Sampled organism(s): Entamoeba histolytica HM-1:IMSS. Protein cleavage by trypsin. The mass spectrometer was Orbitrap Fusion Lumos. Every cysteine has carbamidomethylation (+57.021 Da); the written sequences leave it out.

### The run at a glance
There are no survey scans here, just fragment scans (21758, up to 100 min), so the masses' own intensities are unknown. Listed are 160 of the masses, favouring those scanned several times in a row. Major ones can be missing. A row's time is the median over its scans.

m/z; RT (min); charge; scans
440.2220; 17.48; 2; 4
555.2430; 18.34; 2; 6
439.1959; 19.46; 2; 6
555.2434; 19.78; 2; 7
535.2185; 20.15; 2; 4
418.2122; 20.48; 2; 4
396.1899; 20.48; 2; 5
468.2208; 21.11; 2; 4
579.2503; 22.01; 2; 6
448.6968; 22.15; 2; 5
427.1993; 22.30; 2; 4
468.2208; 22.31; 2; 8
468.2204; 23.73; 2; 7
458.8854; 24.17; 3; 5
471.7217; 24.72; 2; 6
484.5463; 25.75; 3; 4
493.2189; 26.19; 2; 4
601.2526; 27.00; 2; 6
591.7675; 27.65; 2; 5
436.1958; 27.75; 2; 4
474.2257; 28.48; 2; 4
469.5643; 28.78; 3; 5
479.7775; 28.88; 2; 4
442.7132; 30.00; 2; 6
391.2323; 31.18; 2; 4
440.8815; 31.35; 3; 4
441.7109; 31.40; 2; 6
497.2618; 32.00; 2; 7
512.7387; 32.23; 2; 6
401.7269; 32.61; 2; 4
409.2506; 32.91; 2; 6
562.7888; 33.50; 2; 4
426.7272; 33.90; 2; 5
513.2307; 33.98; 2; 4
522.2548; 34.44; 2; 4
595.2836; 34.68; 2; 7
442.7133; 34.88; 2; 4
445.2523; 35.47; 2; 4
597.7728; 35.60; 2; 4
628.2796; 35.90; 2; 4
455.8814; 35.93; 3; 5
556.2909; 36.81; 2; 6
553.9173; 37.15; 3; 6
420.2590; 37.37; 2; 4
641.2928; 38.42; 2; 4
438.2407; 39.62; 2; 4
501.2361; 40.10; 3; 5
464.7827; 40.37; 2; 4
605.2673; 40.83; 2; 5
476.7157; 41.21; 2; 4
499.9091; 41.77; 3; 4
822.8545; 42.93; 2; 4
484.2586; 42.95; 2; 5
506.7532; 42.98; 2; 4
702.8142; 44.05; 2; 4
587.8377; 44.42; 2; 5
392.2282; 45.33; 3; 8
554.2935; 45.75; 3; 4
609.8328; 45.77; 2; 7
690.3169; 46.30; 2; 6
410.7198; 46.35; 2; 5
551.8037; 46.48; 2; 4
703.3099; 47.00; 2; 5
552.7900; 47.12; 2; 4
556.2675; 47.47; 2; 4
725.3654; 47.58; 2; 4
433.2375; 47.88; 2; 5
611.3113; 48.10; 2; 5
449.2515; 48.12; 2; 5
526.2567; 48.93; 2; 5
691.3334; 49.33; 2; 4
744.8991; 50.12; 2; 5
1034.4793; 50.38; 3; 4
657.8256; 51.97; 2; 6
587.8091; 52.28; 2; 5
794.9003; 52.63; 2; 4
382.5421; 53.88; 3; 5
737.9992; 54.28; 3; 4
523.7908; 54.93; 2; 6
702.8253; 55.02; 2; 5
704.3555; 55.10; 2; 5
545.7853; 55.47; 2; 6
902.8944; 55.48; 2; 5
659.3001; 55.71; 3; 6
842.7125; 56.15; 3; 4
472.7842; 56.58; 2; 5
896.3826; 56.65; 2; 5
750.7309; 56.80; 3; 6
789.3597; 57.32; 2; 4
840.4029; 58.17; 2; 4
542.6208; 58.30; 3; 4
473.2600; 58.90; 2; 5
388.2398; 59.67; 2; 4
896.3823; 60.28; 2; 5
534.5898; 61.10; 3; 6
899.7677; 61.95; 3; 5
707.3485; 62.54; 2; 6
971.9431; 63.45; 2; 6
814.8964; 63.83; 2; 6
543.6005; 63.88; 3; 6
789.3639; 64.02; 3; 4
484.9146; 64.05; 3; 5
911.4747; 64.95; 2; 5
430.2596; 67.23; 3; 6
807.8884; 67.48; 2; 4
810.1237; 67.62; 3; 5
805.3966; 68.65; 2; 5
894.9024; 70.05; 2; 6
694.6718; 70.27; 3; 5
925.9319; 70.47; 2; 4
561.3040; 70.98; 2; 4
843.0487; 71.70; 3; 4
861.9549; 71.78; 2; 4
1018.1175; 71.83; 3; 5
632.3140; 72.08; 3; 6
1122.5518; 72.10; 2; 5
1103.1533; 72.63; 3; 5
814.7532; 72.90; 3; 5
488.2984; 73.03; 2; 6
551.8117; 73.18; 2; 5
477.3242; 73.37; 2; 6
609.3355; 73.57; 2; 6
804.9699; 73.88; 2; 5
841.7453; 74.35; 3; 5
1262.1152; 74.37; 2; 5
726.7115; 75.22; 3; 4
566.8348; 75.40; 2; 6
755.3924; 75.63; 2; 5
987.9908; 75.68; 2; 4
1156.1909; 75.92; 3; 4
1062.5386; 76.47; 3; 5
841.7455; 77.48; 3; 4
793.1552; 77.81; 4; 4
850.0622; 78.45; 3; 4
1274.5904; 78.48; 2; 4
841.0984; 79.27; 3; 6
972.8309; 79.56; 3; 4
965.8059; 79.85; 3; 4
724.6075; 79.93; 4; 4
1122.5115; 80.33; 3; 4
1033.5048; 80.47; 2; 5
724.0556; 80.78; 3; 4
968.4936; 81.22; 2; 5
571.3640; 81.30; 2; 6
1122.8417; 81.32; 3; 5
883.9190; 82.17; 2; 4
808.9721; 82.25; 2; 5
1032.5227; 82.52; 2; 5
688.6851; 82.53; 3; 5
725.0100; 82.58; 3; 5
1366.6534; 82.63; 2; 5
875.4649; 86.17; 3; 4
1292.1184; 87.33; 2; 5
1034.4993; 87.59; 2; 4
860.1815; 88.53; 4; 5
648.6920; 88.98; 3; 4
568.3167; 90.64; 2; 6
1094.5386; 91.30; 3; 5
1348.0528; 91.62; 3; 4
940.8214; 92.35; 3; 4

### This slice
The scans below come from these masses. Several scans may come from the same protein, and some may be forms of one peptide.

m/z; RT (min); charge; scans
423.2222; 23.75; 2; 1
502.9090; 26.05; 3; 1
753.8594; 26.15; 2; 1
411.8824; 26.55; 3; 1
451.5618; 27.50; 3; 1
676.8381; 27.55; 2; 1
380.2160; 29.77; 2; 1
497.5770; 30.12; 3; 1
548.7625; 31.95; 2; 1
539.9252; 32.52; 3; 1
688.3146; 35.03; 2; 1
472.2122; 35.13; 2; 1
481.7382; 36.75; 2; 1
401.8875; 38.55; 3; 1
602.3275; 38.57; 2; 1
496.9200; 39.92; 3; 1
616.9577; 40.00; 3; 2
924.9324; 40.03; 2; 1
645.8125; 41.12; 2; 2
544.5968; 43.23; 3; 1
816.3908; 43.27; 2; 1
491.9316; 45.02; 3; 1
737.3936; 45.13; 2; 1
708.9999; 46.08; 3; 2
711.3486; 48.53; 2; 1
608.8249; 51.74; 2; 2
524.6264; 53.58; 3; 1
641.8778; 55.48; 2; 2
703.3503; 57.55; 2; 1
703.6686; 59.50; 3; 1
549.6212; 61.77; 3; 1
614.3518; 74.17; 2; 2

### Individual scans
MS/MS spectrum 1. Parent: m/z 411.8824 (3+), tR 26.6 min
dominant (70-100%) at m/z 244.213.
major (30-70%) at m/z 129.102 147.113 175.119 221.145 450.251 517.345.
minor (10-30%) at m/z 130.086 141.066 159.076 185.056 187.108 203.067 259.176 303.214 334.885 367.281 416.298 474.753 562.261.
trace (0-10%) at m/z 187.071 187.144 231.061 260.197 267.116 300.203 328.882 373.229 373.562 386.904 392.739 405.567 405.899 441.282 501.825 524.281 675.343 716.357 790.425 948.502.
Sequences that fit: {"ADVSATKDDIAK": 0.90}
From: Myosin heavy chain (EHI_110180, C4LU72)
Ions assigned: {"y1 +K": 147.11, "y7": 790.43, "y9 +SA": 948.50, "y9^2": 474.75, "y10^2 +V": 524.28, "b2 +AD": 187.07, "y1-18": 129.10, "y1-17": 130.09, "a2": 159.08}

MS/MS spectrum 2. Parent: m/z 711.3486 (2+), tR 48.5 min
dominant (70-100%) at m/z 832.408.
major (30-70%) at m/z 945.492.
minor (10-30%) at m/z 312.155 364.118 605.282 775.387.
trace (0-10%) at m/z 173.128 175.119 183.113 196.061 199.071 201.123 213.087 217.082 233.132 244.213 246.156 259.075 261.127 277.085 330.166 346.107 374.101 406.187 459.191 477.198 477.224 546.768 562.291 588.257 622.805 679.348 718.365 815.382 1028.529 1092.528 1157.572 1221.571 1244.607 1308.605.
Sequences that fit: {"ISEM(+15.99)LGGLQACAR": 0.99}
From: Myosin heavy chain (EHI_110180, C4LU72)
Ions assigned: {"y1 +R": 175.12, "y2 +A": 246.16, "y3 +C": 406.19, "y4 +A": 477.22, "y5 +Q": 605.28, "y6 +L": 718.37, "y7 +G": 775.39, "y8 +G": 832.41, "y9 +L": 945.49, "y10 +M(+15.99)": 1092.53, "y10^2": 546.77, "y11 +E": 1221.57, "y12 +S": 1308.61, "b2 +IS": 201.12, "b3 +E": 330.17, "b4 +M(+15.99)": 477.20, "y5-17": 588.26, "y8-17": 815.38, "y10-64": 1028.53, "y11-64": 1157.57, "y12-64": 1244.61, "b2-18": 183.11, "b3-18": 312.16, "b4-18": 459.19, "a2": 173.13, "prec-64^2": 679.35, "int SE-18": 199.07, "int SE": 217.08, "int M(+15.99)L-28": 233.13, "int EM(+15.99)-18": 259.08, "int M(+15.99)L": 261.13, "int EM(+15.99)": 277.09, "int SEM(+15.99)-18": 346.11, "int SEM(+15.99)": 364.12}

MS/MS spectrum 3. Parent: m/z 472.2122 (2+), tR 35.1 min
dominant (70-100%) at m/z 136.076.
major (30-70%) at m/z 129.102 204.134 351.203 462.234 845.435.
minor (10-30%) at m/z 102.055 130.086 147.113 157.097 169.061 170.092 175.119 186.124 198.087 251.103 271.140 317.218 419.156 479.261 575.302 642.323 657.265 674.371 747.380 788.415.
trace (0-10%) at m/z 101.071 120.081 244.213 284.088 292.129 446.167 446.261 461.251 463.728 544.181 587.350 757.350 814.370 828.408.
Sequences that fit: {"EGDYQFGK": 0.99}
From: Myosin heavy chain (EHI_110180, C4LU72)
Ions assigned: {"y1 +K": 147.11, "y2 +G": 204.13, "y3 +F": 351.20, "y4 +Q": 479.26, "y5 +Y": 642.32, "y6 +D": 757.35, "y7 +G": 814.37, "y1-18": 129.10, "y1-17": 130.09, "y2-18": 186.12, "y4-18": 461.25, "y4-17": 462.23, "b2-18": 169.06, "b3-18": 284.09, "a1": 102.06, "int YQ": 292.13, "imm Q": 101.07, "imm F": 120.08, "imm Y": 136.08}
Probably co-isolated: VGNVEELGK, charge 2, m/z 472.76; its peaks: b2 157.10, b3 271.14, y3 317.22, y4 446.26, y5 575.30, y6 674.37, y7 788.42, y8 845.44

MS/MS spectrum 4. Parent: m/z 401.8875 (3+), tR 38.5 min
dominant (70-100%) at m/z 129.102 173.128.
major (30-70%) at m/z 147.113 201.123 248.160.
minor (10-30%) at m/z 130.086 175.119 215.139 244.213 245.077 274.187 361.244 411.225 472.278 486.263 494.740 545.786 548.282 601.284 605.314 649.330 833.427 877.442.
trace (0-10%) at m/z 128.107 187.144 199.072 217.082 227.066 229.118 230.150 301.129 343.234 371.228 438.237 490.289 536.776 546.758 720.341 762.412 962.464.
Sequences that fit: {"IKELDDEITK": 0.99}
From: Myosin heavy chain (EHI_110180, C4LU72)
Ions assigned: {"y1 +K": 147.11, "y2 +T": 248.16, "y3 +I": 361.24, "y4 +E": 490.29, "y5 +D": 605.31, "y6 +D": 720.34, "y7 +L": 833.43, "y8 +E": 962.46, "y9^2 +K": 545.79, "b3 +IKE": 371.23, "y1-18": 129.10, "y1-17": 130.09, "y2-18": 230.15, "y4-18": 472.28, "y9-18^2": 536.78, "a3": 343.23}
Probably co-isolated: TVEDITHYTK, charge 3, m/z 402.87; its peaks: b2 201.12, y3 411.23, y4 548.28, y5 649.33, y6 762.41, y7 877.44

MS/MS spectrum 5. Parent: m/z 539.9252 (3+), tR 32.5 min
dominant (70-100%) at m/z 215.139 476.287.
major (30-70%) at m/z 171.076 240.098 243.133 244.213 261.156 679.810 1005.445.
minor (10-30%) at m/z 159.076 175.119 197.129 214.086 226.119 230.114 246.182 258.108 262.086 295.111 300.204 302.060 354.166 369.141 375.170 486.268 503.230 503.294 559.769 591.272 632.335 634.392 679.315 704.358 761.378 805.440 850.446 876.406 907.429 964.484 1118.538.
Sequences that fit: {"LEQELEDEENKNK": 0.99}
From: Myosin heavy chain (EHI_110180, C4LU72)
Ions assigned: {"y2 +NK": 261.16, "y4 +NK": 503.29, "y5 +E": 632.34, "y6 +E": 761.38, "y7 +D": 876.41, "y8 +E": 1005.45, "y8^2": 503.23, "y9 +L": 1118.54, "y9^2": 559.77, "b2 +LE": 243.13, "b11^2": 679.32, "y4-17": 486.27, "y11-17^2": 679.81, "b3-17": 354.17, "a2": 215.14, "int EQ-28": 230.11, "int EQ-18": 240.10, "int EQ": 258.11}

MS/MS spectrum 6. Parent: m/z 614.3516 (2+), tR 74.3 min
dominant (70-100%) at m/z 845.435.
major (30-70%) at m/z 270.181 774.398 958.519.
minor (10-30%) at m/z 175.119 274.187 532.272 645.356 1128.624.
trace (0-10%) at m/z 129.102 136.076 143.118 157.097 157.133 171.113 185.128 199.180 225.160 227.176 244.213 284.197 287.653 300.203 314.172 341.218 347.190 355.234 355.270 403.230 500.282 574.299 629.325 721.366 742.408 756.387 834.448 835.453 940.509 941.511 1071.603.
Sequences that fit: {"VGILAEIEEVR": 0.99}
From: Myosin heavy chain (EHI_110180, C4LU72)
Ions assigned: {"y1 +R": 175.12, "y2 +V": 274.19, "y3 +E": 403.23, "y4 +E": 532.27, "y5 +I": 645.36, "y6 +E": 774.40, "y7 +A": 845.44, "y8 +L": 958.52, "y9 +I": 1071.60, "y10 +G": 1128.62, "b2 +VG": 157.10, "b3 +I": 270.18, "y6-18": 756.39, "y8-18": 940.51, "a2": 129.10, "int GI-28": 143.12, "int LA-28": 157.13, "int GI": 171.11, "int LA": 185.13, "int IL-28": 199.18, "int IL": 227.18, "int GIL": 284.20, "int LAE": 314.17, "int GILA": 355.23, "y8-18 M+1": 941.51}

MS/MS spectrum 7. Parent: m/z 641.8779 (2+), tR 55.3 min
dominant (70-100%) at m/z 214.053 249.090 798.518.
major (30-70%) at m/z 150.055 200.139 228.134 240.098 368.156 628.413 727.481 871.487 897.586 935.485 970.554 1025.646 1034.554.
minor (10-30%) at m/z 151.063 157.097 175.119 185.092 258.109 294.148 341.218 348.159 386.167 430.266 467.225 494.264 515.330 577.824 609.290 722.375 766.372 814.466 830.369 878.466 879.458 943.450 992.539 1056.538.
Sequences that fit: {"EQQVAVIVIQR": 0.99}
From: Myosin heavy chain (EHI_110180, C4LU72)
Ions assigned: {"y1 +R": 175.12, "y4 +VIQ": 515.33, "y5 +I": 628.41, "y6 +V": 727.48, "y7 +A": 798.52, "y8 +V": 897.59, "y9 +Q": 1025.65, "b2 +EQ": 258.11, "b3 +Q": 386.17, "b2-18": 240.10, "b3-18": 368.16, "b4-18": 467.23, "int VIQ": 341.22}
Probably co-isolated: TM(+15.99)VGGVIDSLM(+15.99)K, charge 2, m/z 641.82; its peaks: b2 249.09, y2 294.15, b3 348.16, y4 494.26, y5 609.29, y6 722.38, y8 878.47, y9 935.49, y10 1034.55

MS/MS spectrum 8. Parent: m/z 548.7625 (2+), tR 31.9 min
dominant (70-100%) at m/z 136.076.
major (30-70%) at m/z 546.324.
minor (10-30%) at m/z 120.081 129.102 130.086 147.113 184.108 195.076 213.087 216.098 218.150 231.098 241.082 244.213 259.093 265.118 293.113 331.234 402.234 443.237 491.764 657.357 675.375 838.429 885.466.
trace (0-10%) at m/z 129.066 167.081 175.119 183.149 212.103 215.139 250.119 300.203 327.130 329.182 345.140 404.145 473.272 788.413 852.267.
Sequences that fit: {"EEYESQIAK": 0.99}
From: Myosin heavy chain (EHI_110180, C4LU72)
Ions assigned: {"y1 +K": 147.11, "y2 +A": 218.15, "y3 +I": 331.23, "y5 +SQ": 546.32, "y7 +YE": 838.43, "b2 +EE": 259.09, "y1-18": 129.10, "y1-17": 130.09, "y6-18": 657.36, "y6-18^2": 329.18, "b2-18": 241.08, "b3-18": 404.15, "a2": 231.10, "int SQ": 216.10, "int EY-28": 265.12, "int EY": 293.11, "int ESQ-18": 327.13, "int ESQ": 345.14, "imm Y": 136.08}
Probably co-isolated: NPPLSDAPGTK, charge 2, m/z 548.79; its peaks: b2 212.10, y4 402.23, y5 473.27, y8 788.41, y9 885.47

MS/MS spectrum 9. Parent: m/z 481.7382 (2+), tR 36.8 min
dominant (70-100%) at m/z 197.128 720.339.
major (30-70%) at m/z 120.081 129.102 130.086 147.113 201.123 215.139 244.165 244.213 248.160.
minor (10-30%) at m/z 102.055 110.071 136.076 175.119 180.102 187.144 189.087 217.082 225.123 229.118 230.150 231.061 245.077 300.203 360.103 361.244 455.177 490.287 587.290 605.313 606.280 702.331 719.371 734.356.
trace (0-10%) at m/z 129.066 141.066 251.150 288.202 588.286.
Relative to scan 4, this peptide measures about 241.18 Da lighter. Shared peaks include scan 4's y1, y2, y3, y4, y5 and y6.
Sequences that fit: {"ELDDEITK": 0.99}
From: Myosin heavy chain (EHI_110180, C4LU72)
Ions assigned: {"y1 +K": 147.11, "y2 +T": 248.16, "y3 +I": 361.24, "y4 +E": 490.29, "y5 +D": 605.31, "y6 +D": 720.34, "y1-18": 129.10, "y1-17": 130.09, "y2-18": 230.15, "y5-17": 588.29, "y6-18": 702.33, "b2-18": 225.12, "b4-18": 455.18, "a1": 102.06, "a2": 215.14, "int LD-28": 201.12, "int DE-28": 217.08, "int LD": 229.12, "int DD": 231.06, "int DE": 245.08, "int DDE": 360.10}

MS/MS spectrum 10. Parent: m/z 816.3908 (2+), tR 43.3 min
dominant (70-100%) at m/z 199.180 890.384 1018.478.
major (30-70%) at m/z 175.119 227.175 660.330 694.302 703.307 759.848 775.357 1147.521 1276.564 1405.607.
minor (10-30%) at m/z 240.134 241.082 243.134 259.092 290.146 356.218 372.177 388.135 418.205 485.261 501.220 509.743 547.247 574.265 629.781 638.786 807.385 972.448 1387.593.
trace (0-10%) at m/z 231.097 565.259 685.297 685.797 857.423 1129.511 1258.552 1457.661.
Sequences that fit: {"LLEEEKDDLEQDR": 0.99}
From: Myosin heavy chain (EHI_110180, C4LU72)
Ions assigned: {"y1 +R": 175.12, "y2 +D": 290.15, "y3 +Q": 418.21, "y4 +E": 547.25, "y5 +L": 660.33, "y6 +D": 775.36, "y7 +D": 890.38, "y8 +K": 1018.48, "y8^2": 509.74, "y9 +E": 1147.52, "y9^2": 574.27, "y10 +E": 1276.56, "y10^2": 638.79, "y11 +E": 1405.61, "y11^2": 703.31, "y12^2 +L": 759.85, "b2 +LL": 227.18, "b3 +E": 356.22, "b4 +E": 485.26, "b7 +EKD": 857.42, "b8 +D": 972.45, "b12": 1457.66, "y9-18": 1129.51, "y9-18^2": 565.26, "y10-18": 1258.55, "y10-18^2": 629.78, "y11-18": 1387.59, "y11-18^2": 694.30, "a2": 199.18, "prec-18^2": 807.39, "int EE-28": 231.10, "int EE-18": 241.08, "int LE": 243.13, "int EE": 259.09, "int LEE": 372.18, "int EEE": 388.14, "int LEEE": 501.22}

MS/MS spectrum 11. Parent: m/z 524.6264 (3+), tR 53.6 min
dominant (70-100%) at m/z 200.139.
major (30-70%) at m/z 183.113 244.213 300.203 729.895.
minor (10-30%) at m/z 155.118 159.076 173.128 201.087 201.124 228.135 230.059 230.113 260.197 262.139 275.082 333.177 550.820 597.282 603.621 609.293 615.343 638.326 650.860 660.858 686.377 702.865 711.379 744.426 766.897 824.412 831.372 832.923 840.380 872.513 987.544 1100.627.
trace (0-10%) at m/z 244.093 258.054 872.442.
Sequences that fit: {"LSAAELDKQELNLK": 0.99}
From: Myosin heavy chain (EHI_110180, C4LU72)
Ions assigned: {"y2 +LK": 260.20, "y6": 744.43, "y8 +DK": 987.54, "y9 +L": 1100.63, "y9^2": 550.82, "y10^2 +E": 615.34, "y11^2 +A": 650.86, "y12^2 +A": 686.38, "y13^2 +S": 729.90, "b2 +LS": 201.12, "b2-18": 183.11, "a2": 173.13, "int SAA": 230.11}

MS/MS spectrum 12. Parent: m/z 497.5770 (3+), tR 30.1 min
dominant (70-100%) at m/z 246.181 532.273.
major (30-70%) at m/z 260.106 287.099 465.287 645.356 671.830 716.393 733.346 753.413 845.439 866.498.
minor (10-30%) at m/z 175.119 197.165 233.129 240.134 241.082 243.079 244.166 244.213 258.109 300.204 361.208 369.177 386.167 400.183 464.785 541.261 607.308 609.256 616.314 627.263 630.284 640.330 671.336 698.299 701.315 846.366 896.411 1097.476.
Sequences that fit: {"MQEEKEAIGNDVK": 0.99}
From: Myosin heavy chain (EHI_110180, C4LU72)
Ions assigned: {"y2 +VK": 246.18, "y3 +D": 361.21, "y5 +GN": 532.27, "y6 +I": 645.36, "y7 +A": 716.39, "y8 +E": 845.44, "y11^2 +EEK": 616.31, "b2 +MQ": 260.11, "b7": 846.37, "y11-18^2": 607.31, "y12-18^2": 671.34, "y12-17^2": 671.83, "b2-17": 243.08, "int QE": 258.11, "int GND": 287.10, "int GNDV": 386.17, "int IGND": 400.18}
Probably co-isolated: KIIVSSGYK, charge 2, m/z 497.80; its peaks: y5 541.26, y6 640.33, y7 753.41, y8 866.50

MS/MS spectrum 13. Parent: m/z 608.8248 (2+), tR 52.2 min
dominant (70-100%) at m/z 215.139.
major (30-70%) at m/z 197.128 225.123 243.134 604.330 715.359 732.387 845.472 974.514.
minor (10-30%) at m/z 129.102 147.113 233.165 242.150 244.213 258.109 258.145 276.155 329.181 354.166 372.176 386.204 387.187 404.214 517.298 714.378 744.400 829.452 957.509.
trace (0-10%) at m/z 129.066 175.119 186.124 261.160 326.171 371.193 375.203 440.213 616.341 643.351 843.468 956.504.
Sequences that fit: {"ELEIQSLQEK": 0.99}
From: Myosin heavy chain (EHI_110180, C4LU72)
Ions assigned: {"y1 +K": 147.11, "y2 +E": 276.16, "y3 +Q": 404.21, "y4 +L": 517.30, "y5 +S": 604.33, "y6 +Q": 732.39, "y7 +I": 845.47, "y8 +E": 974.51, "b2 +EL": 243.13, "b3 +E": 372.18, "y1-18": 129.10, "y2-18": 258.15, "y3-18": 386.20, "y3-17": 387.19, "y6-18": 714.38, "y6-17": 715.36, "y8-18": 956.50, "b2-18": 225.12, "b3-18": 354.17, "a2": 215.14, "int IQ": 242.15, "int QE": 258.11, "int IQS": 329.18, "int EIQ": 371.19}
Probably co-isolated: FINVTNGVTPR, charge 2, m/z 609.34; its peaks: y1 175.12, b2 261.16, b3 375.20, y6 643.35, y7 744.40, y8 843.47, y9 957.51

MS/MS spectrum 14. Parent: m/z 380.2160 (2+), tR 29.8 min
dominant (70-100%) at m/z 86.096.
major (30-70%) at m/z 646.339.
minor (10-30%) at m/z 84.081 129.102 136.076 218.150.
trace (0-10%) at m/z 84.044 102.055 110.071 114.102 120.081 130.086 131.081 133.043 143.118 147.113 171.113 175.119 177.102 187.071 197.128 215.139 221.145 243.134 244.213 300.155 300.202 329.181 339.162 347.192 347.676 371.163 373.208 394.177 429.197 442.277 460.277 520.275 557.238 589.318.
Sequences that fit: {"IGELEAK": 0.99}
From: Myosin heavy chain (EHI_110180, C4LU72)
Ions assigned: {"y1 +K": 147.11, "y2 +A": 218.15, "y3 +E": 347.19, "y4 +L": 460.28, "y5 +E": 589.32, "y6 +G": 646.34, "b2 +IG": 171.11, "b3 +E": 300.16, "y1-18": 129.10, "y1-17": 130.09, "y3-18": 329.18, "a2": 143.12, "int GE": 187.07, "int EL-28": 215.14, "int EL": 243.13, "int GELE": 429.20, "imm E-18": 84.04, "imm K-17": 84.08, "imm L/I": 86.10, "imm E": 102.06}

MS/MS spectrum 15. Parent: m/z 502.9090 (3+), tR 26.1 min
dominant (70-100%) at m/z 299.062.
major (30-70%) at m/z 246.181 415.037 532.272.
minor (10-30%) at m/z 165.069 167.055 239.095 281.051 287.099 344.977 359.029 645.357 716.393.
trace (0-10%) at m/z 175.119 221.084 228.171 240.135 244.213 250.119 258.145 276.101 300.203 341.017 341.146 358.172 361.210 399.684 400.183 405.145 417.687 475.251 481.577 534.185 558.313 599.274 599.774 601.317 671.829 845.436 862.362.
Against scan 12, the neutral mass is about 16.00 Da heavier. The peaks in common include scan 12's y2, y3, y5, y6, y7 and y8. Shifted by that mass: that scan's b2 to 276.10, b7 to 862.36.
Sequences that fit: {"M(+15.99)QEEKEAIGNDVK": 0.99}
From: Myosin heavy chain (EHI_110180, C4LU72)
Ions assigned: {"y2 +VK": 246.18, "y3 +D": 361.21, "y4 +N": 475.25, "y5 +G": 532.27, "y6 +I": 645.36, "y7 +A": 716.39, "y8 +E": 845.44, "b2 +M(+15.99)Q": 276.10, "b3 +E": 405.15, "b4 +E": 534.19, "b7 +KEA": 862.36, "y2-18": 228.17, "y12-17^2": 671.83, "b3-64": 341.15, "prec-64^3": 481.58, "int GND": 287.10, "int IGND": 400.18}

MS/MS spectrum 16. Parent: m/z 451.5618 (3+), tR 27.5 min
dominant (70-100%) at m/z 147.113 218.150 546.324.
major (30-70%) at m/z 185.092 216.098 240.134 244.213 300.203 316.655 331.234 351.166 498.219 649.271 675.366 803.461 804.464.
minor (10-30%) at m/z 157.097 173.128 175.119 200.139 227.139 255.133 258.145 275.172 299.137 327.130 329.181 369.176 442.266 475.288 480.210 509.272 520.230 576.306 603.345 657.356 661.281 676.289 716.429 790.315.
Compared with scan 8, the neutral mass is about 256.15 Da heavier. Recurring here: that scan's y1, y2, y3 and y5.
Sequences that fit: {"QKEEYESQIAK": 0.99}
From: Myosin heavy chain (EHI_110180, C4LU72)
Ions assigned: {"y1 +K": 147.11, "y2 +A": 218.15, "y3 +I": 331.23, "y5 +SQ": 546.32, "y6 +E": 675.37, "y2-18": 200.14, "y4-17": 442.27, "y6-18": 657.36, "y6-18^2": 329.18, "b2-17": 240.13, "b3-17": 369.18, "b3-17^2": 185.09, "b4-17": 498.22, "b5-17": 661.28, "int SQ": 216.10, "int KE": 258.15}

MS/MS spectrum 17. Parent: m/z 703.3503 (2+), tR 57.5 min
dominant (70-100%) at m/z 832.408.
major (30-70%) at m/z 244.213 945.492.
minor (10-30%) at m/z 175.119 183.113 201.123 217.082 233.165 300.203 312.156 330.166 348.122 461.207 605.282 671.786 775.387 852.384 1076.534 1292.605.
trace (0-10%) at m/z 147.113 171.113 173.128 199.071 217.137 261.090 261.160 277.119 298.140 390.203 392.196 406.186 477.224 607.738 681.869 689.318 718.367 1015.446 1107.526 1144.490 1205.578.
Relative to scan 2, this peptide measures about 16.00 Da lighter. Shared peaks include scan 2's y1, y3, y4, y5, y6, y7, y8 and y9. Moved by the same mass: scan 2's b4 to 461.21, y10 to 1076.53, y11 to 1205.58, y12 to 1292.61.
Sequences that fit: {"ISEMLGGLQACAR": 0.99}
From: Myosin heavy chain (EHI_110180, C4LU72)
Ions assigned: {"y1 +R": 175.12, "y3 +CA": 406.19, "y4 +A": 477.22, "y5 +Q": 605.28, "y6 +L": 718.37, "y7 +G": 775.39, "y8 +G": 832.41, "y9 +L": 945.49, "y10 +M": 1076.53, "y11 +E": 1205.58, "y12 +S": 1292.61, "b2 +IS": 201.12, "b3 +E": 330.17, "b4 +M": 461.21, "b2-18": 183.11, "b3-18": 312.16, "a2": 173.13, "int LG": 171.11, "int SE-18": 199.07, "int SE": 217.08, "int EM": 261.09, "int SEM": 348.12}

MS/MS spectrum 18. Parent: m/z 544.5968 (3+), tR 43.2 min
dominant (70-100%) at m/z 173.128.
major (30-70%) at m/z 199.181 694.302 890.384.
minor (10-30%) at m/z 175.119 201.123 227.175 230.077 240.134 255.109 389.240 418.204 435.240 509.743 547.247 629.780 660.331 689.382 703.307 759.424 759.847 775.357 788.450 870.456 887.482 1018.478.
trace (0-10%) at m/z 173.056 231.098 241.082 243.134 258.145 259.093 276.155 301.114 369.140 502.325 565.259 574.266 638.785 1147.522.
The same neutral mass as scan 10, in a different charge state and at about the same time. Recurring here: scan 10's y7, y8, y8^2, y9, y9^2, y10^2, y11^2 and y12^2.
Sequences that fit: {"LLEEEKDDLEQDR": 0.99}
From: Myosin heavy chain (EHI_110180, C4LU72)
Ions assigned: {"y1 +R": 175.12, "y3 +QD": 418.20, "y4 +E": 547.25, "y5 +L": 660.33, "y6 +D": 775.36, "y7 +D": 890.38, "y8 +K": 1018.48, "y8^2": 509.74, "y9 +E": 1147.52, "y9^2": 574.27, "y10^2 +E": 638.79, "y11^2 +E": 703.31, "y12^2 +L": 759.85, "b2 +LL": 227.18, "y9-18^2": 565.26, "y10-18^2": 629.78, "y11-18^2": 694.30, "a2": 199.18, "int EE-28": 231.10, "int EK-18": 240.13, "int EE-18": 241.08, "int LE": 243.13, "int EK": 258.15, "int EE": 259.09}
Probably co-isolated: SIQEQIIEK, charge 2, m/z 544.30; its peaks: b2 201.12, y2 276.16, y3 389.24, y4 502.33, y6 759.42, y7 887.48

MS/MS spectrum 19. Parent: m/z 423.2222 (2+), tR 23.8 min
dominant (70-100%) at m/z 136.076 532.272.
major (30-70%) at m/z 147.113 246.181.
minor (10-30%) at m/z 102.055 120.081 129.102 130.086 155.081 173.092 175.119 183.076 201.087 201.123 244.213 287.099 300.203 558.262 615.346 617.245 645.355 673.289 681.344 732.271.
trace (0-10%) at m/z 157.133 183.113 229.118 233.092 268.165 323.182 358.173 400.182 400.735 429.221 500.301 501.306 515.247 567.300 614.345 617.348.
Compared with scan 12, this peptide measures about 645.28 Da lighter. The peaks in common include scan 12's y2, y5 and y6. Shifted by that mass: that scan's b7 to 201.09 (b2 here).
Sequences that fit: {"EAIGNDVK": 0.98}
From: Myosin heavy chain (EHI_110180, C4LU72)
Ions assigned: {"y1 +K": 147.11, "y2 +V": 246.18, "y5 +GND": 532.27, "y6 +I": 645.36, "y6^2": 323.18, "b2 +EA": 201.09, "y1-18": 129.10, "y1-17": 130.09, "y5-17": 515.25, "b2-18": 183.08, "a1": 102.06, "a2": 173.09, "int GND": 287.10, "int IGND": 400.18}

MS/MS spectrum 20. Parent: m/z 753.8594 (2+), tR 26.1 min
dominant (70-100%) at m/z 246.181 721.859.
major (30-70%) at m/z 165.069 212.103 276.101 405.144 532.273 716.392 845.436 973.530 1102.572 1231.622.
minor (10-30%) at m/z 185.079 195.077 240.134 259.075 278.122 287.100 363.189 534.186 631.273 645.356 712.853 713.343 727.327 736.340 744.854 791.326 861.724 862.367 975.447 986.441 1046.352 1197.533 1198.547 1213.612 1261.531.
The same neutral mass as scan 15, at another charge and at about the same time. Recurring here: that scan's b3, b4, b7, y2, y5, y6, y7 and y8.
Sequences that fit: {"M(+15.99)QEEKEAIGNDVK": 0.99}
From: Myosin heavy chain (EHI_110180, C4LU72)
Ions assigned: {"y2 +VK": 246.18, "y5 +GND": 532.27, "y6 +I": 645.36, "y7 +A": 716.39, "y8 +E": 845.44, "y9 +K": 973.53, "y10 +E": 1102.57, "y11 +E": 1231.62, "b2 +M(+15.99)Q": 276.10, "b3 +E": 405.14, "b4 +E": 534.19, "b6 +KE": 791.33, "b7 +A": 862.37, "b8 +I": 975.45, "b11 +GND": 1261.53, "b11^2": 631.27, "y11-18": 1213.61, "b2-64": 212.10, "b2-17": 259.08, "b6-64": 727.33, "b11-64": 1197.53, "prec-64^2": 721.86, "prec-18^2": 744.85, "int GND": 287.10}

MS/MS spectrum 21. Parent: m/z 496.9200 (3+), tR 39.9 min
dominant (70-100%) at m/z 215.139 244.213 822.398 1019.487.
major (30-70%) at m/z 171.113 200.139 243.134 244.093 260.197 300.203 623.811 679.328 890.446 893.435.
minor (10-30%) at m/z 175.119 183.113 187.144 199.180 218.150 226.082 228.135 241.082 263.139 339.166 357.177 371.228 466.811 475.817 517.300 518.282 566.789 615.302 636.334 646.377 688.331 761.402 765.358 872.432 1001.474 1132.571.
Sequences that fit: {"IENLEEDKEELK": 0.99}
From: Myosin heavy chain (EHI_110180, C4LU72)
Ions assigned: {"y2 +LK": 260.20, "y4 +EE": 518.28, "y5 +K": 646.38, "y6 +D": 761.40, "y7 +E": 890.45, "y8 +E": 1019.49, "y9 +L": 1132.57, "y9^2": 566.79, "y10^2 +N": 623.81, "y11^2 +E": 688.33, "b2 +IE": 243.13, "b3 +N": 357.18, "y3-18": 371.23, "y7-18": 872.43, "y8-18": 1001.47, "y10-17^2": 615.30, "y11-18^2": 679.33, "b3-18": 339.17, "a2": 215.14, "int NL-28": 200.14, "int EN-18": 226.08, "int NL": 228.14, "int EN": 244.09}

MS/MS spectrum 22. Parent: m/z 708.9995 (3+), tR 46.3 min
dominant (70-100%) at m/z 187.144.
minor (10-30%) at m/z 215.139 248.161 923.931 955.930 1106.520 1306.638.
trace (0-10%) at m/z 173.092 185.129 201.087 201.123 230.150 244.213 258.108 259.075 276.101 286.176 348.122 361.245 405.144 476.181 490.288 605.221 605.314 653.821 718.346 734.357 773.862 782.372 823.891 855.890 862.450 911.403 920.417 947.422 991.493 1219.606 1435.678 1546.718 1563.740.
Sequences that fit: {"TIAEM(+15.99)QESIDEKEDEITK": 0.99}
From: Myosin heavy chain (EHI_110180, C4LU72)
Ions assigned: {"y2 +TK": 248.16, "y3 +I": 361.25, "y4 +E": 490.29, "y5 +D": 605.31, "y6 +E": 734.36, "y7 +K": 862.45, "y8 +E": 991.49, "y9 +D": 1106.52, "y10 +I": 1219.61, "y11 +S": 1306.64, "y11^2": 653.82, "y12 +E": 1435.68, "y12^2": 718.35, "y13 +Q": 1563.74, "y13^2": 782.37, "y14^2 +M(+15.99)": 855.89, "y15^2 +E": 920.42, "y16^2 +A": 955.93, "b2 +TI": 215.14, "b3 +A": 286.18, "y2-18": 230.15, "y13-17": 1546.72, "y13-17^2": 773.86, "y14-64^2": 823.89, "y15-18^2": 911.40, "y16-64^2": 923.93, "y16-17^2": 947.42, "a2": 187.14, "int AE-28": 173.09, "int IA": 185.13, "int AE": 201.09, "int SI": 201.12, "int QE": 258.11, "int M(+15.99)Q": 276.10, "int AEM(+15.99)": 348.12, "int EM(+15.99)Q": 405.14, "int AEM(+15.99)Q": 476.18}

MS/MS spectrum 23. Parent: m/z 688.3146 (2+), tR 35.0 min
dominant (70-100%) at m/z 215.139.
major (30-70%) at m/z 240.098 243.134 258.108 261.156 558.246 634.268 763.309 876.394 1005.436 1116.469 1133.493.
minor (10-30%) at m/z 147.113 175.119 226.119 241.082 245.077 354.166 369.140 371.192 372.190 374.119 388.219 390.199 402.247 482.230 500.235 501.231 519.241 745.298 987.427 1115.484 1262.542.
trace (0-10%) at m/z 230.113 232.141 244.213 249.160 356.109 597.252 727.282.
Compared with scan 5, this peptide measures about 242.14 Da lighter. Shared peaks include that scan's b2 and y2. Moved by the same mass: scan 5's y5 to 390.20 (y3 here), y6 to 519.24 (y4 here), y7 to 634.27 (y5 here), y8 to 763.31 (y6 here), y9 to 876.39 (y7 here).
Sequences that fit: {"LEQELEDEENK": 0.99}
From: Myosin heavy chain (EHI_110180, C4LU72)
Ions assigned: {"y1 +K": 147.11, "y2 +N": 261.16, "y3 +E": 390.20, "y4 +E": 519.24, "y5 +D": 634.27, "y6 +E": 763.31, "y7 +L": 876.39, "y8 +E": 1005.44, "y9 +Q": 1133.49, "y10 +E": 1262.54, "b2 +LE": 243.13, "b3 +Q": 371.19, "b4 +E": 500.24, "b9": 1115.48, "y3-18": 372.19, "y4-18": 501.23, "y6-18": 745.30, "y8-18": 987.43, "y9-17": 1116.47, "y9-18^2": 558.25, "b3-17": 354.17, "a2": 215.14, "int EQ-28": 230.11, "int EQ-18": 240.10, "int ED": 245.08, "int EQ": 258.11, "int EDE-18": 356.11, "int EDE": 374.12}

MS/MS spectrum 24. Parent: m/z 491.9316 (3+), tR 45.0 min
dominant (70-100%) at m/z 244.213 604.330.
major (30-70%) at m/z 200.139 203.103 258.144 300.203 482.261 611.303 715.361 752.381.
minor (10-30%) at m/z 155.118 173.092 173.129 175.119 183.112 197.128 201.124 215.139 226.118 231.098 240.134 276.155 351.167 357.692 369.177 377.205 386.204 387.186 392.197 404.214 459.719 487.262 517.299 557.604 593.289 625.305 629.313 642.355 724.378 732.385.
Relative to scan 13, the neutral mass is about 257.14 Da heavier. Shared peaks include that scan's y2, y3, y4, y5 and y6. Moved by the same mass: that scan's b3 to 629.31 (b5 here).
Sequences that fit: {"EKELEIQSLQEK": 0.99}
From: Myosin heavy chain (EHI_110180, C4LU72)
Ions assigned: {"y2 +EK": 276.16, "y3 +Q": 404.21, "y4 +L": 517.30, "y5 +S": 604.33, "y6 +Q": 732.39, "b2 +EK": 258.14, "b3 +E": 387.19, "b5 +LE": 629.31, "y3-18": 386.20, "y6-17": 715.36, "y6-18^2": 357.69, "b2-18": 240.13, "b3-18": 369.18, "b4-18": 482.26, "b5-18": 611.30, "int SL-28": 173.13, "int SL-18": 183.11, "int SL": 201.12}

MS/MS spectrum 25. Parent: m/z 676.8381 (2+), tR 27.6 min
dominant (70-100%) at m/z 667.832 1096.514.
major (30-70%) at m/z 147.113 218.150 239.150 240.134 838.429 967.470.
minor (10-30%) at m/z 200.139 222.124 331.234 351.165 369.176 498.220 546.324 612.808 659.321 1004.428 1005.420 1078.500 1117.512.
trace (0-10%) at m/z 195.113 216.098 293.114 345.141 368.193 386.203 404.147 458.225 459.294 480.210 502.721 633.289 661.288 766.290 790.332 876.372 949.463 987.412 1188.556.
Same neutral mass as scan 16, in a different charge state and at about the same time. Recurring here: scan 16's y1, y2, y3 and y5.
Sequences that fit: {"QKEEYESQIAK": 0.99}
From: Myosin heavy chain (EHI_110180, C4LU72)
Ions assigned: {"y1 +K": 147.11, "y2 +A": 218.15, "y3 +I": 331.23, "y4 +Q": 459.29, "y5 +S": 546.32, "y7 +YE": 838.43, "y8 +E": 967.47, "y9 +E": 1096.51, "y10^2 +K": 612.81, "b3 +QKE": 386.20, "y2-18": 200.14, "y8-18": 949.46, "y9-18": 1078.50, "b2-18": 239.15, "b2-17": 240.13, "b3-18": 368.19, "b3-17": 369.18, "b4-17": 498.22, "b5-17": 661.29, "b6-17": 790.33, "b7-18": 876.37, "b8-18": 1004.43, "b8-17": 1005.42, "b8-18^2": 502.72, "b9-18": 1117.51, "b10-18": 1188.56, "prec-18^2": 667.83, "int SQ": 216.10, "int EY": 293.11, "int ESQ": 345.14, "int ESQI": 458.23}

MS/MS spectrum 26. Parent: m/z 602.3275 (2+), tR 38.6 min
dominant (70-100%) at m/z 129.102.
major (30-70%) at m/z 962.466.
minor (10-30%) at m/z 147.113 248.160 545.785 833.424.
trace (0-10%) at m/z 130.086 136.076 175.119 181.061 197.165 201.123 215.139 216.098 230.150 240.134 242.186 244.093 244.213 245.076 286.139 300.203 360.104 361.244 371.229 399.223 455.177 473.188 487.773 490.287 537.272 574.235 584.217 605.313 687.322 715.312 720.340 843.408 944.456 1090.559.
Same neutral mass as scan 4, at another charge and at about the same time. Recurring here: scan 4's y2, y3, y4, y5, y6, y7, y8 and y9^2.
Sequences that fit: {"IKELDDEITK": 0.99}
From: Myosin heavy chain (EHI_110180, C4LU72)
Ions assigned: {"y1 +K": 147.11, "y2 +T": 248.16, "y3 +I": 361.24, "y4 +E": 490.29, "y5 +D": 605.31, "y6 +D": 720.34, "y7 +L": 833.42, "y8 +E": 962.47, "y9 +K": 1090.56, "y9^2": 545.79, "b2 +IK": 242.19, "b3 +E": 371.23, "b7": 843.41, "y1-18": 129.10, "y1-17": 130.09, "y2-18": 230.15, "y8-18": 944.46, "y9-17^2": 537.27, "int IT": 215.14, "int DE": 245.08, "int DDE": 360.10, "int ELDD": 473.19}

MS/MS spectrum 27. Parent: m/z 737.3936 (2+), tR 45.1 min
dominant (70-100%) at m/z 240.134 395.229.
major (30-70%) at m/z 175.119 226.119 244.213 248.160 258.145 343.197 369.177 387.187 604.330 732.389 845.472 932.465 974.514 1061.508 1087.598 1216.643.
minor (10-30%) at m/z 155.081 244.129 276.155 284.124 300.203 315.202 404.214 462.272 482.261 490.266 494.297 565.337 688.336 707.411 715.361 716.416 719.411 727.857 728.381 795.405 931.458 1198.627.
The same neutral mass as scan 24, at another charge and at about the same time. The peaks in common include scan 24's b2, b3, y2, y3, y5 and y6.
Sequences that fit: {"EKELEIQSLQEK": 0.99}
From: Myosin heavy chain (EHI_110180, C4LU72)
Ions assigned: {"y2 +EK": 276.16, "y3 +Q": 404.21, "y5 +SL": 604.33, "y6 +Q": 732.39, "y7 +I": 845.47, "y8 +E": 974.51, "y9 +L": 1087.60, "y10 +E": 1216.64, "b2 +EK": 258.15, "b3 +E": 387.19, "b10": 1198.63, "y6-17": 715.36, "b2-18": 240.13, "b3-18": 369.18, "b4-18": 482.26, "prec-18^2": 728.38}

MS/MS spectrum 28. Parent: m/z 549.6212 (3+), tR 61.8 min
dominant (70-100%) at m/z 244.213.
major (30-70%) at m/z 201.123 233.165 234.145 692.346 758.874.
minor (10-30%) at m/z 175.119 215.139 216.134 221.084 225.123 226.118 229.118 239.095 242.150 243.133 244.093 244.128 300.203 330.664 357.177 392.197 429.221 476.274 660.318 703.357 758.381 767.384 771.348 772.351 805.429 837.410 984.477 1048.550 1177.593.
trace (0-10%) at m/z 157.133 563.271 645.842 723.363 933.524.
Sequences that fit: {"IQDLEDKISELESK": 0.99}
From: Myosin heavy chain (EHI_110180, C4LU72)
Ions assigned: {"y2 +SK": 234.15, "y4 +LE": 476.27, "y6 +SE": 692.35, "y7 +I": 805.43, "y8 +K": 933.52, "y9 +D": 1048.55, "y10 +E": 1177.59, "y11^2 +L": 645.84, "y12^2 +D": 703.36, "y13^2 +Q": 767.38, "b2 +IQ": 242.15, "b3 +D": 357.18, "y2-18": 216.13, "y13-18^2": 758.38, "y13-17^2": 758.87, "b2-17": 225.12}

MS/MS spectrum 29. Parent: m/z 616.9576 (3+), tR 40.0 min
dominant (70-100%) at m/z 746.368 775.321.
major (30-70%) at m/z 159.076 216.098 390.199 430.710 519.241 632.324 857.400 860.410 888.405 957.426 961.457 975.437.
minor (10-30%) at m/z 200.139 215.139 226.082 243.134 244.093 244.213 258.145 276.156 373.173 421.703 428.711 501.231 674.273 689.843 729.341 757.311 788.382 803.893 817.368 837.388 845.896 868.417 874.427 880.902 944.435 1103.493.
Sequences that fit: {"ASDERDTLSQNLENEK": 0.99}
From: Myosin heavy chain (EHI_110180, C4LU72)
Ions assigned: {"y2 +EK": 276.16, "y3 +N": 390.20, "y4 +E": 519.24, "y5 +L": 632.32, "y6 +N": 746.37, "y7 +Q": 874.43, "y8 +S": 961.46, "y13^2": 788.38, "y14^2 +D": 845.90, "b2 +AS": 159.08, "b6": 674.27, "b7 +T": 775.32, "b8 +L": 888.41, "b9 +S": 975.44, "b10 +Q": 1103.49, "y2-18": 258.15, "y3-17": 373.17, "y4-18": 501.23, "y6-17": 729.34, "y7-17": 857.40, "y7-18^2": 428.71, "y8-17": 944.44, "y14-17^2": 837.39, "y15-17^2": 880.90, "b7-18": 757.31, "b9-18": 957.43, "a8": 860.41, "int TL": 215.14, "int SQ": 216.10, "int EN-18": 226.08, "int LE": 243.13, "int EN": 244.09}

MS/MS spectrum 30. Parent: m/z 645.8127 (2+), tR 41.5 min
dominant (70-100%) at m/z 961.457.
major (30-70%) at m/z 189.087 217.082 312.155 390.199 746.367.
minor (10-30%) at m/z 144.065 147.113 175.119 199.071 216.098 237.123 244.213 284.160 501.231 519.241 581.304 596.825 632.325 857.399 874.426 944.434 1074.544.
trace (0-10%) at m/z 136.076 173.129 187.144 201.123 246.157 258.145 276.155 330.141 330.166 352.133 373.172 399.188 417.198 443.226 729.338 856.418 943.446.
Relative to scan 29, this peptide measures about 558.24 Da lighter. Shared peaks include scan 29's y2, y3, y4, y5, y6, y7 and y8. Moved by the same mass: that scan's b7 to 217.08 (b2 here), b8 to 330.17 (b3 here), b9 to 417.20 (b4 here).
Sequences that fit: {"DTLSQNLENEK": 0.99}
From: Myosin heavy chain (EHI_110180, C4LU72)
Ions assigned: {"y1 +K": 147.11, "y2 +E": 276.16, "y3 +N": 390.20, "y4 +E": 519.24, "y5 +L": 632.33, "y6 +N": 746.37, "y7 +Q": 874.43, "y8 +S": 961.46, "y9 +L": 1074.54, "b2 +DT": 217.08, "b3 +L": 330.17, "b4 +S": 417.20, "y2-18": 258.15, "y3-17": 373.17, "y4-18": 501.23, "y6-17": 729.34, "y7-18": 856.42, "y7-17": 857.40, "y8-18": 943.45, "y8-17": 944.43, "b2-18": 199.07, "b3-18": 312.16, "b4-18": 399.19, "a2": 189.09, "int LS-28": 173.13, "int LS": 201.12, "int SQ": 216.10, "int SQN": 330.14, "int LSQN": 443.23}

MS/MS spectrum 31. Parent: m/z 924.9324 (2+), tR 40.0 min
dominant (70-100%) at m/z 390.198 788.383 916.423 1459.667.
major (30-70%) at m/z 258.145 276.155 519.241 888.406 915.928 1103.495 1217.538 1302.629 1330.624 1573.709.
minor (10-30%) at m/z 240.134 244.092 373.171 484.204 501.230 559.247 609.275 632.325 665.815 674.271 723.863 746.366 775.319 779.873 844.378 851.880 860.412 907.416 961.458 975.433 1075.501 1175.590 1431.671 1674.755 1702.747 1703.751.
Same neutral mass as scan 29, in a different charge state and at about the same time. Recurring here: scan 29's b10, y2, y3, y4, y5, y6, y8 and y13^2.
Sequences that fit: {"ASDERDTLSQNLENEK": 0.99}
From: Myosin heavy chain (EHI_110180, C4LU72)
Ions assigned: {"y2 +EK": 276.16, "y3 +N": 390.20, "y4 +E": 519.24, "y5 +L": 632.33, "y6 +N": 746.37, "y8 +SQ": 961.46, "y10 +TL": 1175.59, "y12^2 +RD": 723.86, "y13^2 +E": 788.38, "b5": 559.25, "b6 +D": 674.27, "b7 +T": 775.32, "b8 +L": 888.41, "b9 +S": 975.43, "b10 +Q": 1103.50, "b11 +N": 1217.54, "b11^2": 609.28, "b12 +L": 1330.62, "b12^2": 665.82, "b13 +E": 1459.67, "b14 +N": 1573.71, "b15 +E": 1702.75, "b15^2": 851.88, "y2-18": 258.15, "y3-17": 373.17, "y4-18": 501.23, "y13-17^2": 779.87, "a8": 860.41, "a10": 1075.50, "a12": 1302.63, "a13": 1431.67, "a15": 1674.76, "prec-18^2": 915.93, "prec-17^2": 916.42, "int EN": 244.09, "b15 M+1": 1703.75}

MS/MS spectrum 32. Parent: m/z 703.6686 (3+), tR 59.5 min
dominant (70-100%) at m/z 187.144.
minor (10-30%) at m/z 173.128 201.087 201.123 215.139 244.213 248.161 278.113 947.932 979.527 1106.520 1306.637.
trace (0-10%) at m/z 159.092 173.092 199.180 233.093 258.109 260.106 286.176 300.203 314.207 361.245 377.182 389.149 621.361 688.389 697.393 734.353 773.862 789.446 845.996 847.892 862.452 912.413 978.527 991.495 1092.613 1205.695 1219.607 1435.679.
Relative to scan 22, this peptide measures about 15.99 Da lighter. Recurring here: scan 22's y3, y6, y7, y8, y9, y10, y11 and y12. Moved by the same mass, divided by the ion's charge: that scan's y14^2 to 847.89, y15^2 to 912.41, y16^2 to 947.93.
Sequences that fit: {"TIAEMQESIDEKEDEITK": 0.99}
From: Myosin heavy chain (EHI_110180, C4LU72)
Ions assigned: {"y2 +TK": 248.16, "y3 +I": 361.25, "y6 +EDE": 734.35, "y7 +K": 862.45, "y8 +E": 991.50, "y9 +D": 1106.52, "y10 +I": 1219.61, "y11 +S": 1306.64, "y12 +E": 1435.68, "y14^2 +MQ": 847.89, "y15^2 +E": 912.41, "y16^2 +A": 947.93, "b2 +TI": 215.14, "b3 +A": 286.18, "y13-17^2": 773.86, "a2": 187.14, "int AE-28": 173.09, "int SI-28": 173.13, "int AE": 201.09, "int SI": 201.12, "int QE": 258.11, "int MQ": 260.11, "int EMQ": 389.15}

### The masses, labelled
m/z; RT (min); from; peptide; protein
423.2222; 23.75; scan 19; EAIGNDVK; Myosin heavy chain (C4LU72)
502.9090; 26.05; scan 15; M(+15.99)QEEKEAIGNDVK; Myosin heavy chain (C4LU72)
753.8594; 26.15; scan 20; M(+15.99)QEEKEAIGNDVK; Myosin heavy chain (C4LU72)
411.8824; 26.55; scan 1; ADVSATKDDIAK; Myosin heavy chain (C4LU72)
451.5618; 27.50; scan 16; QKEEYESQIAK; Myosin heavy chain (C4LU72)
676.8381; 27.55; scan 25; QKEEYESQIAK; Myosin heavy chain (C4LU72)
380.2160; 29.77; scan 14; IGELEAK; Myosin heavy chain (C4LU72)
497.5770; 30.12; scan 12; MQEEKEAIGNDVK; Myosin heavy chain (C4LU72)
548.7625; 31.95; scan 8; EEYESQIAK; Myosin heavy chain (C4LU72)
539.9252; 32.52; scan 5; LEQELEDEENKNK; Myosin heavy chain (C4LU72)
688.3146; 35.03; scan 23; LEQELEDEENK; Myosin heavy chain (C4LU72)
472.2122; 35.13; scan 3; EGDYQFGK; Myosin heavy chain (C4LU72)
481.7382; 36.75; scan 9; ELDDEITK; Myosin heavy chain (C4LU72)
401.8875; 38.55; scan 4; IKELDDEITK; Myosin heavy chain (C4LU72)
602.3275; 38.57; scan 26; IKELDDEITK; Myosin heavy chain (C4LU72)
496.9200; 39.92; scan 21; IENLEEDKEELK; Myosin heavy chain (C4LU72)
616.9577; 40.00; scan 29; ASDERDTLSQNLENEK; Myosin heavy chain (C4LU72)
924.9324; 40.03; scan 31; ASDERDTLSQNLENEK; Myosin heavy chain (C4LU72)
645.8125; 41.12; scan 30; DTLSQNLENEK; Myosin heavy chain (C4LU72)
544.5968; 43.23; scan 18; LLEEEKDDLEQDR; Myosin heavy chain (C4LU72)
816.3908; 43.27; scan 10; LLEEEKDDLEQDR; Myosin heavy chain (C4LU72)
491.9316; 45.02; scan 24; EKELEIQSLQEK; Myosin heavy chain (C4LU72)
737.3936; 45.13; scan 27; EKELEIQSLQEK; Myosin heavy chain (C4LU72)
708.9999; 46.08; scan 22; TIAEM(+15.99)QESIDEKEDEITK; Myosin heavy chain (C4LU72)
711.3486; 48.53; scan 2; ISEM(+15.99)LGGLQACAR; Myosin heavy chain (C4LU72)
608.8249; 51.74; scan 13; ELEIQSLQEK; Myosin heavy chain (C4LU72)
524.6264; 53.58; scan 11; LSAAELDKQELNLK; Myosin heavy chain (C4LU72)
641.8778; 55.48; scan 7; EQQVAVIVIQR; Myosin heavy chain (C4LU72)
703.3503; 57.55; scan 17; ISEMLGGLQACAR; Myosin heavy chain (C4LU72)
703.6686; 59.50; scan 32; TIAEMQESIDEKEDEITK; Myosin heavy chain (C4LU72)
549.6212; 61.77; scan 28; IQDLEDKISELESK; Myosin heavy chain (C4LU72)
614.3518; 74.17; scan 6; VGILAEIEEVR; Myosin heavy chain (C4LU72)

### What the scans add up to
- Scans 1, 2, 3, 4, 5, 6, 7, 8, 9, 10, 11, 12, 13, 14, 15, 16, 17, 18, 19, 20, 21, 22, 23, 24, 25, 26, 27, 28, 29, 30, 31 and 32: 23 peptides of Myosin heavy chain (EHI_110180, C4LU72). These scans cover residues 779-786, 793-803, 807-819, 832-842, 910-956, 1000-1017, 1024-1048, 1067-1079, 1109-1124, 1169-1178, 1189-1212 and 1220-1231 of its 2151 residues.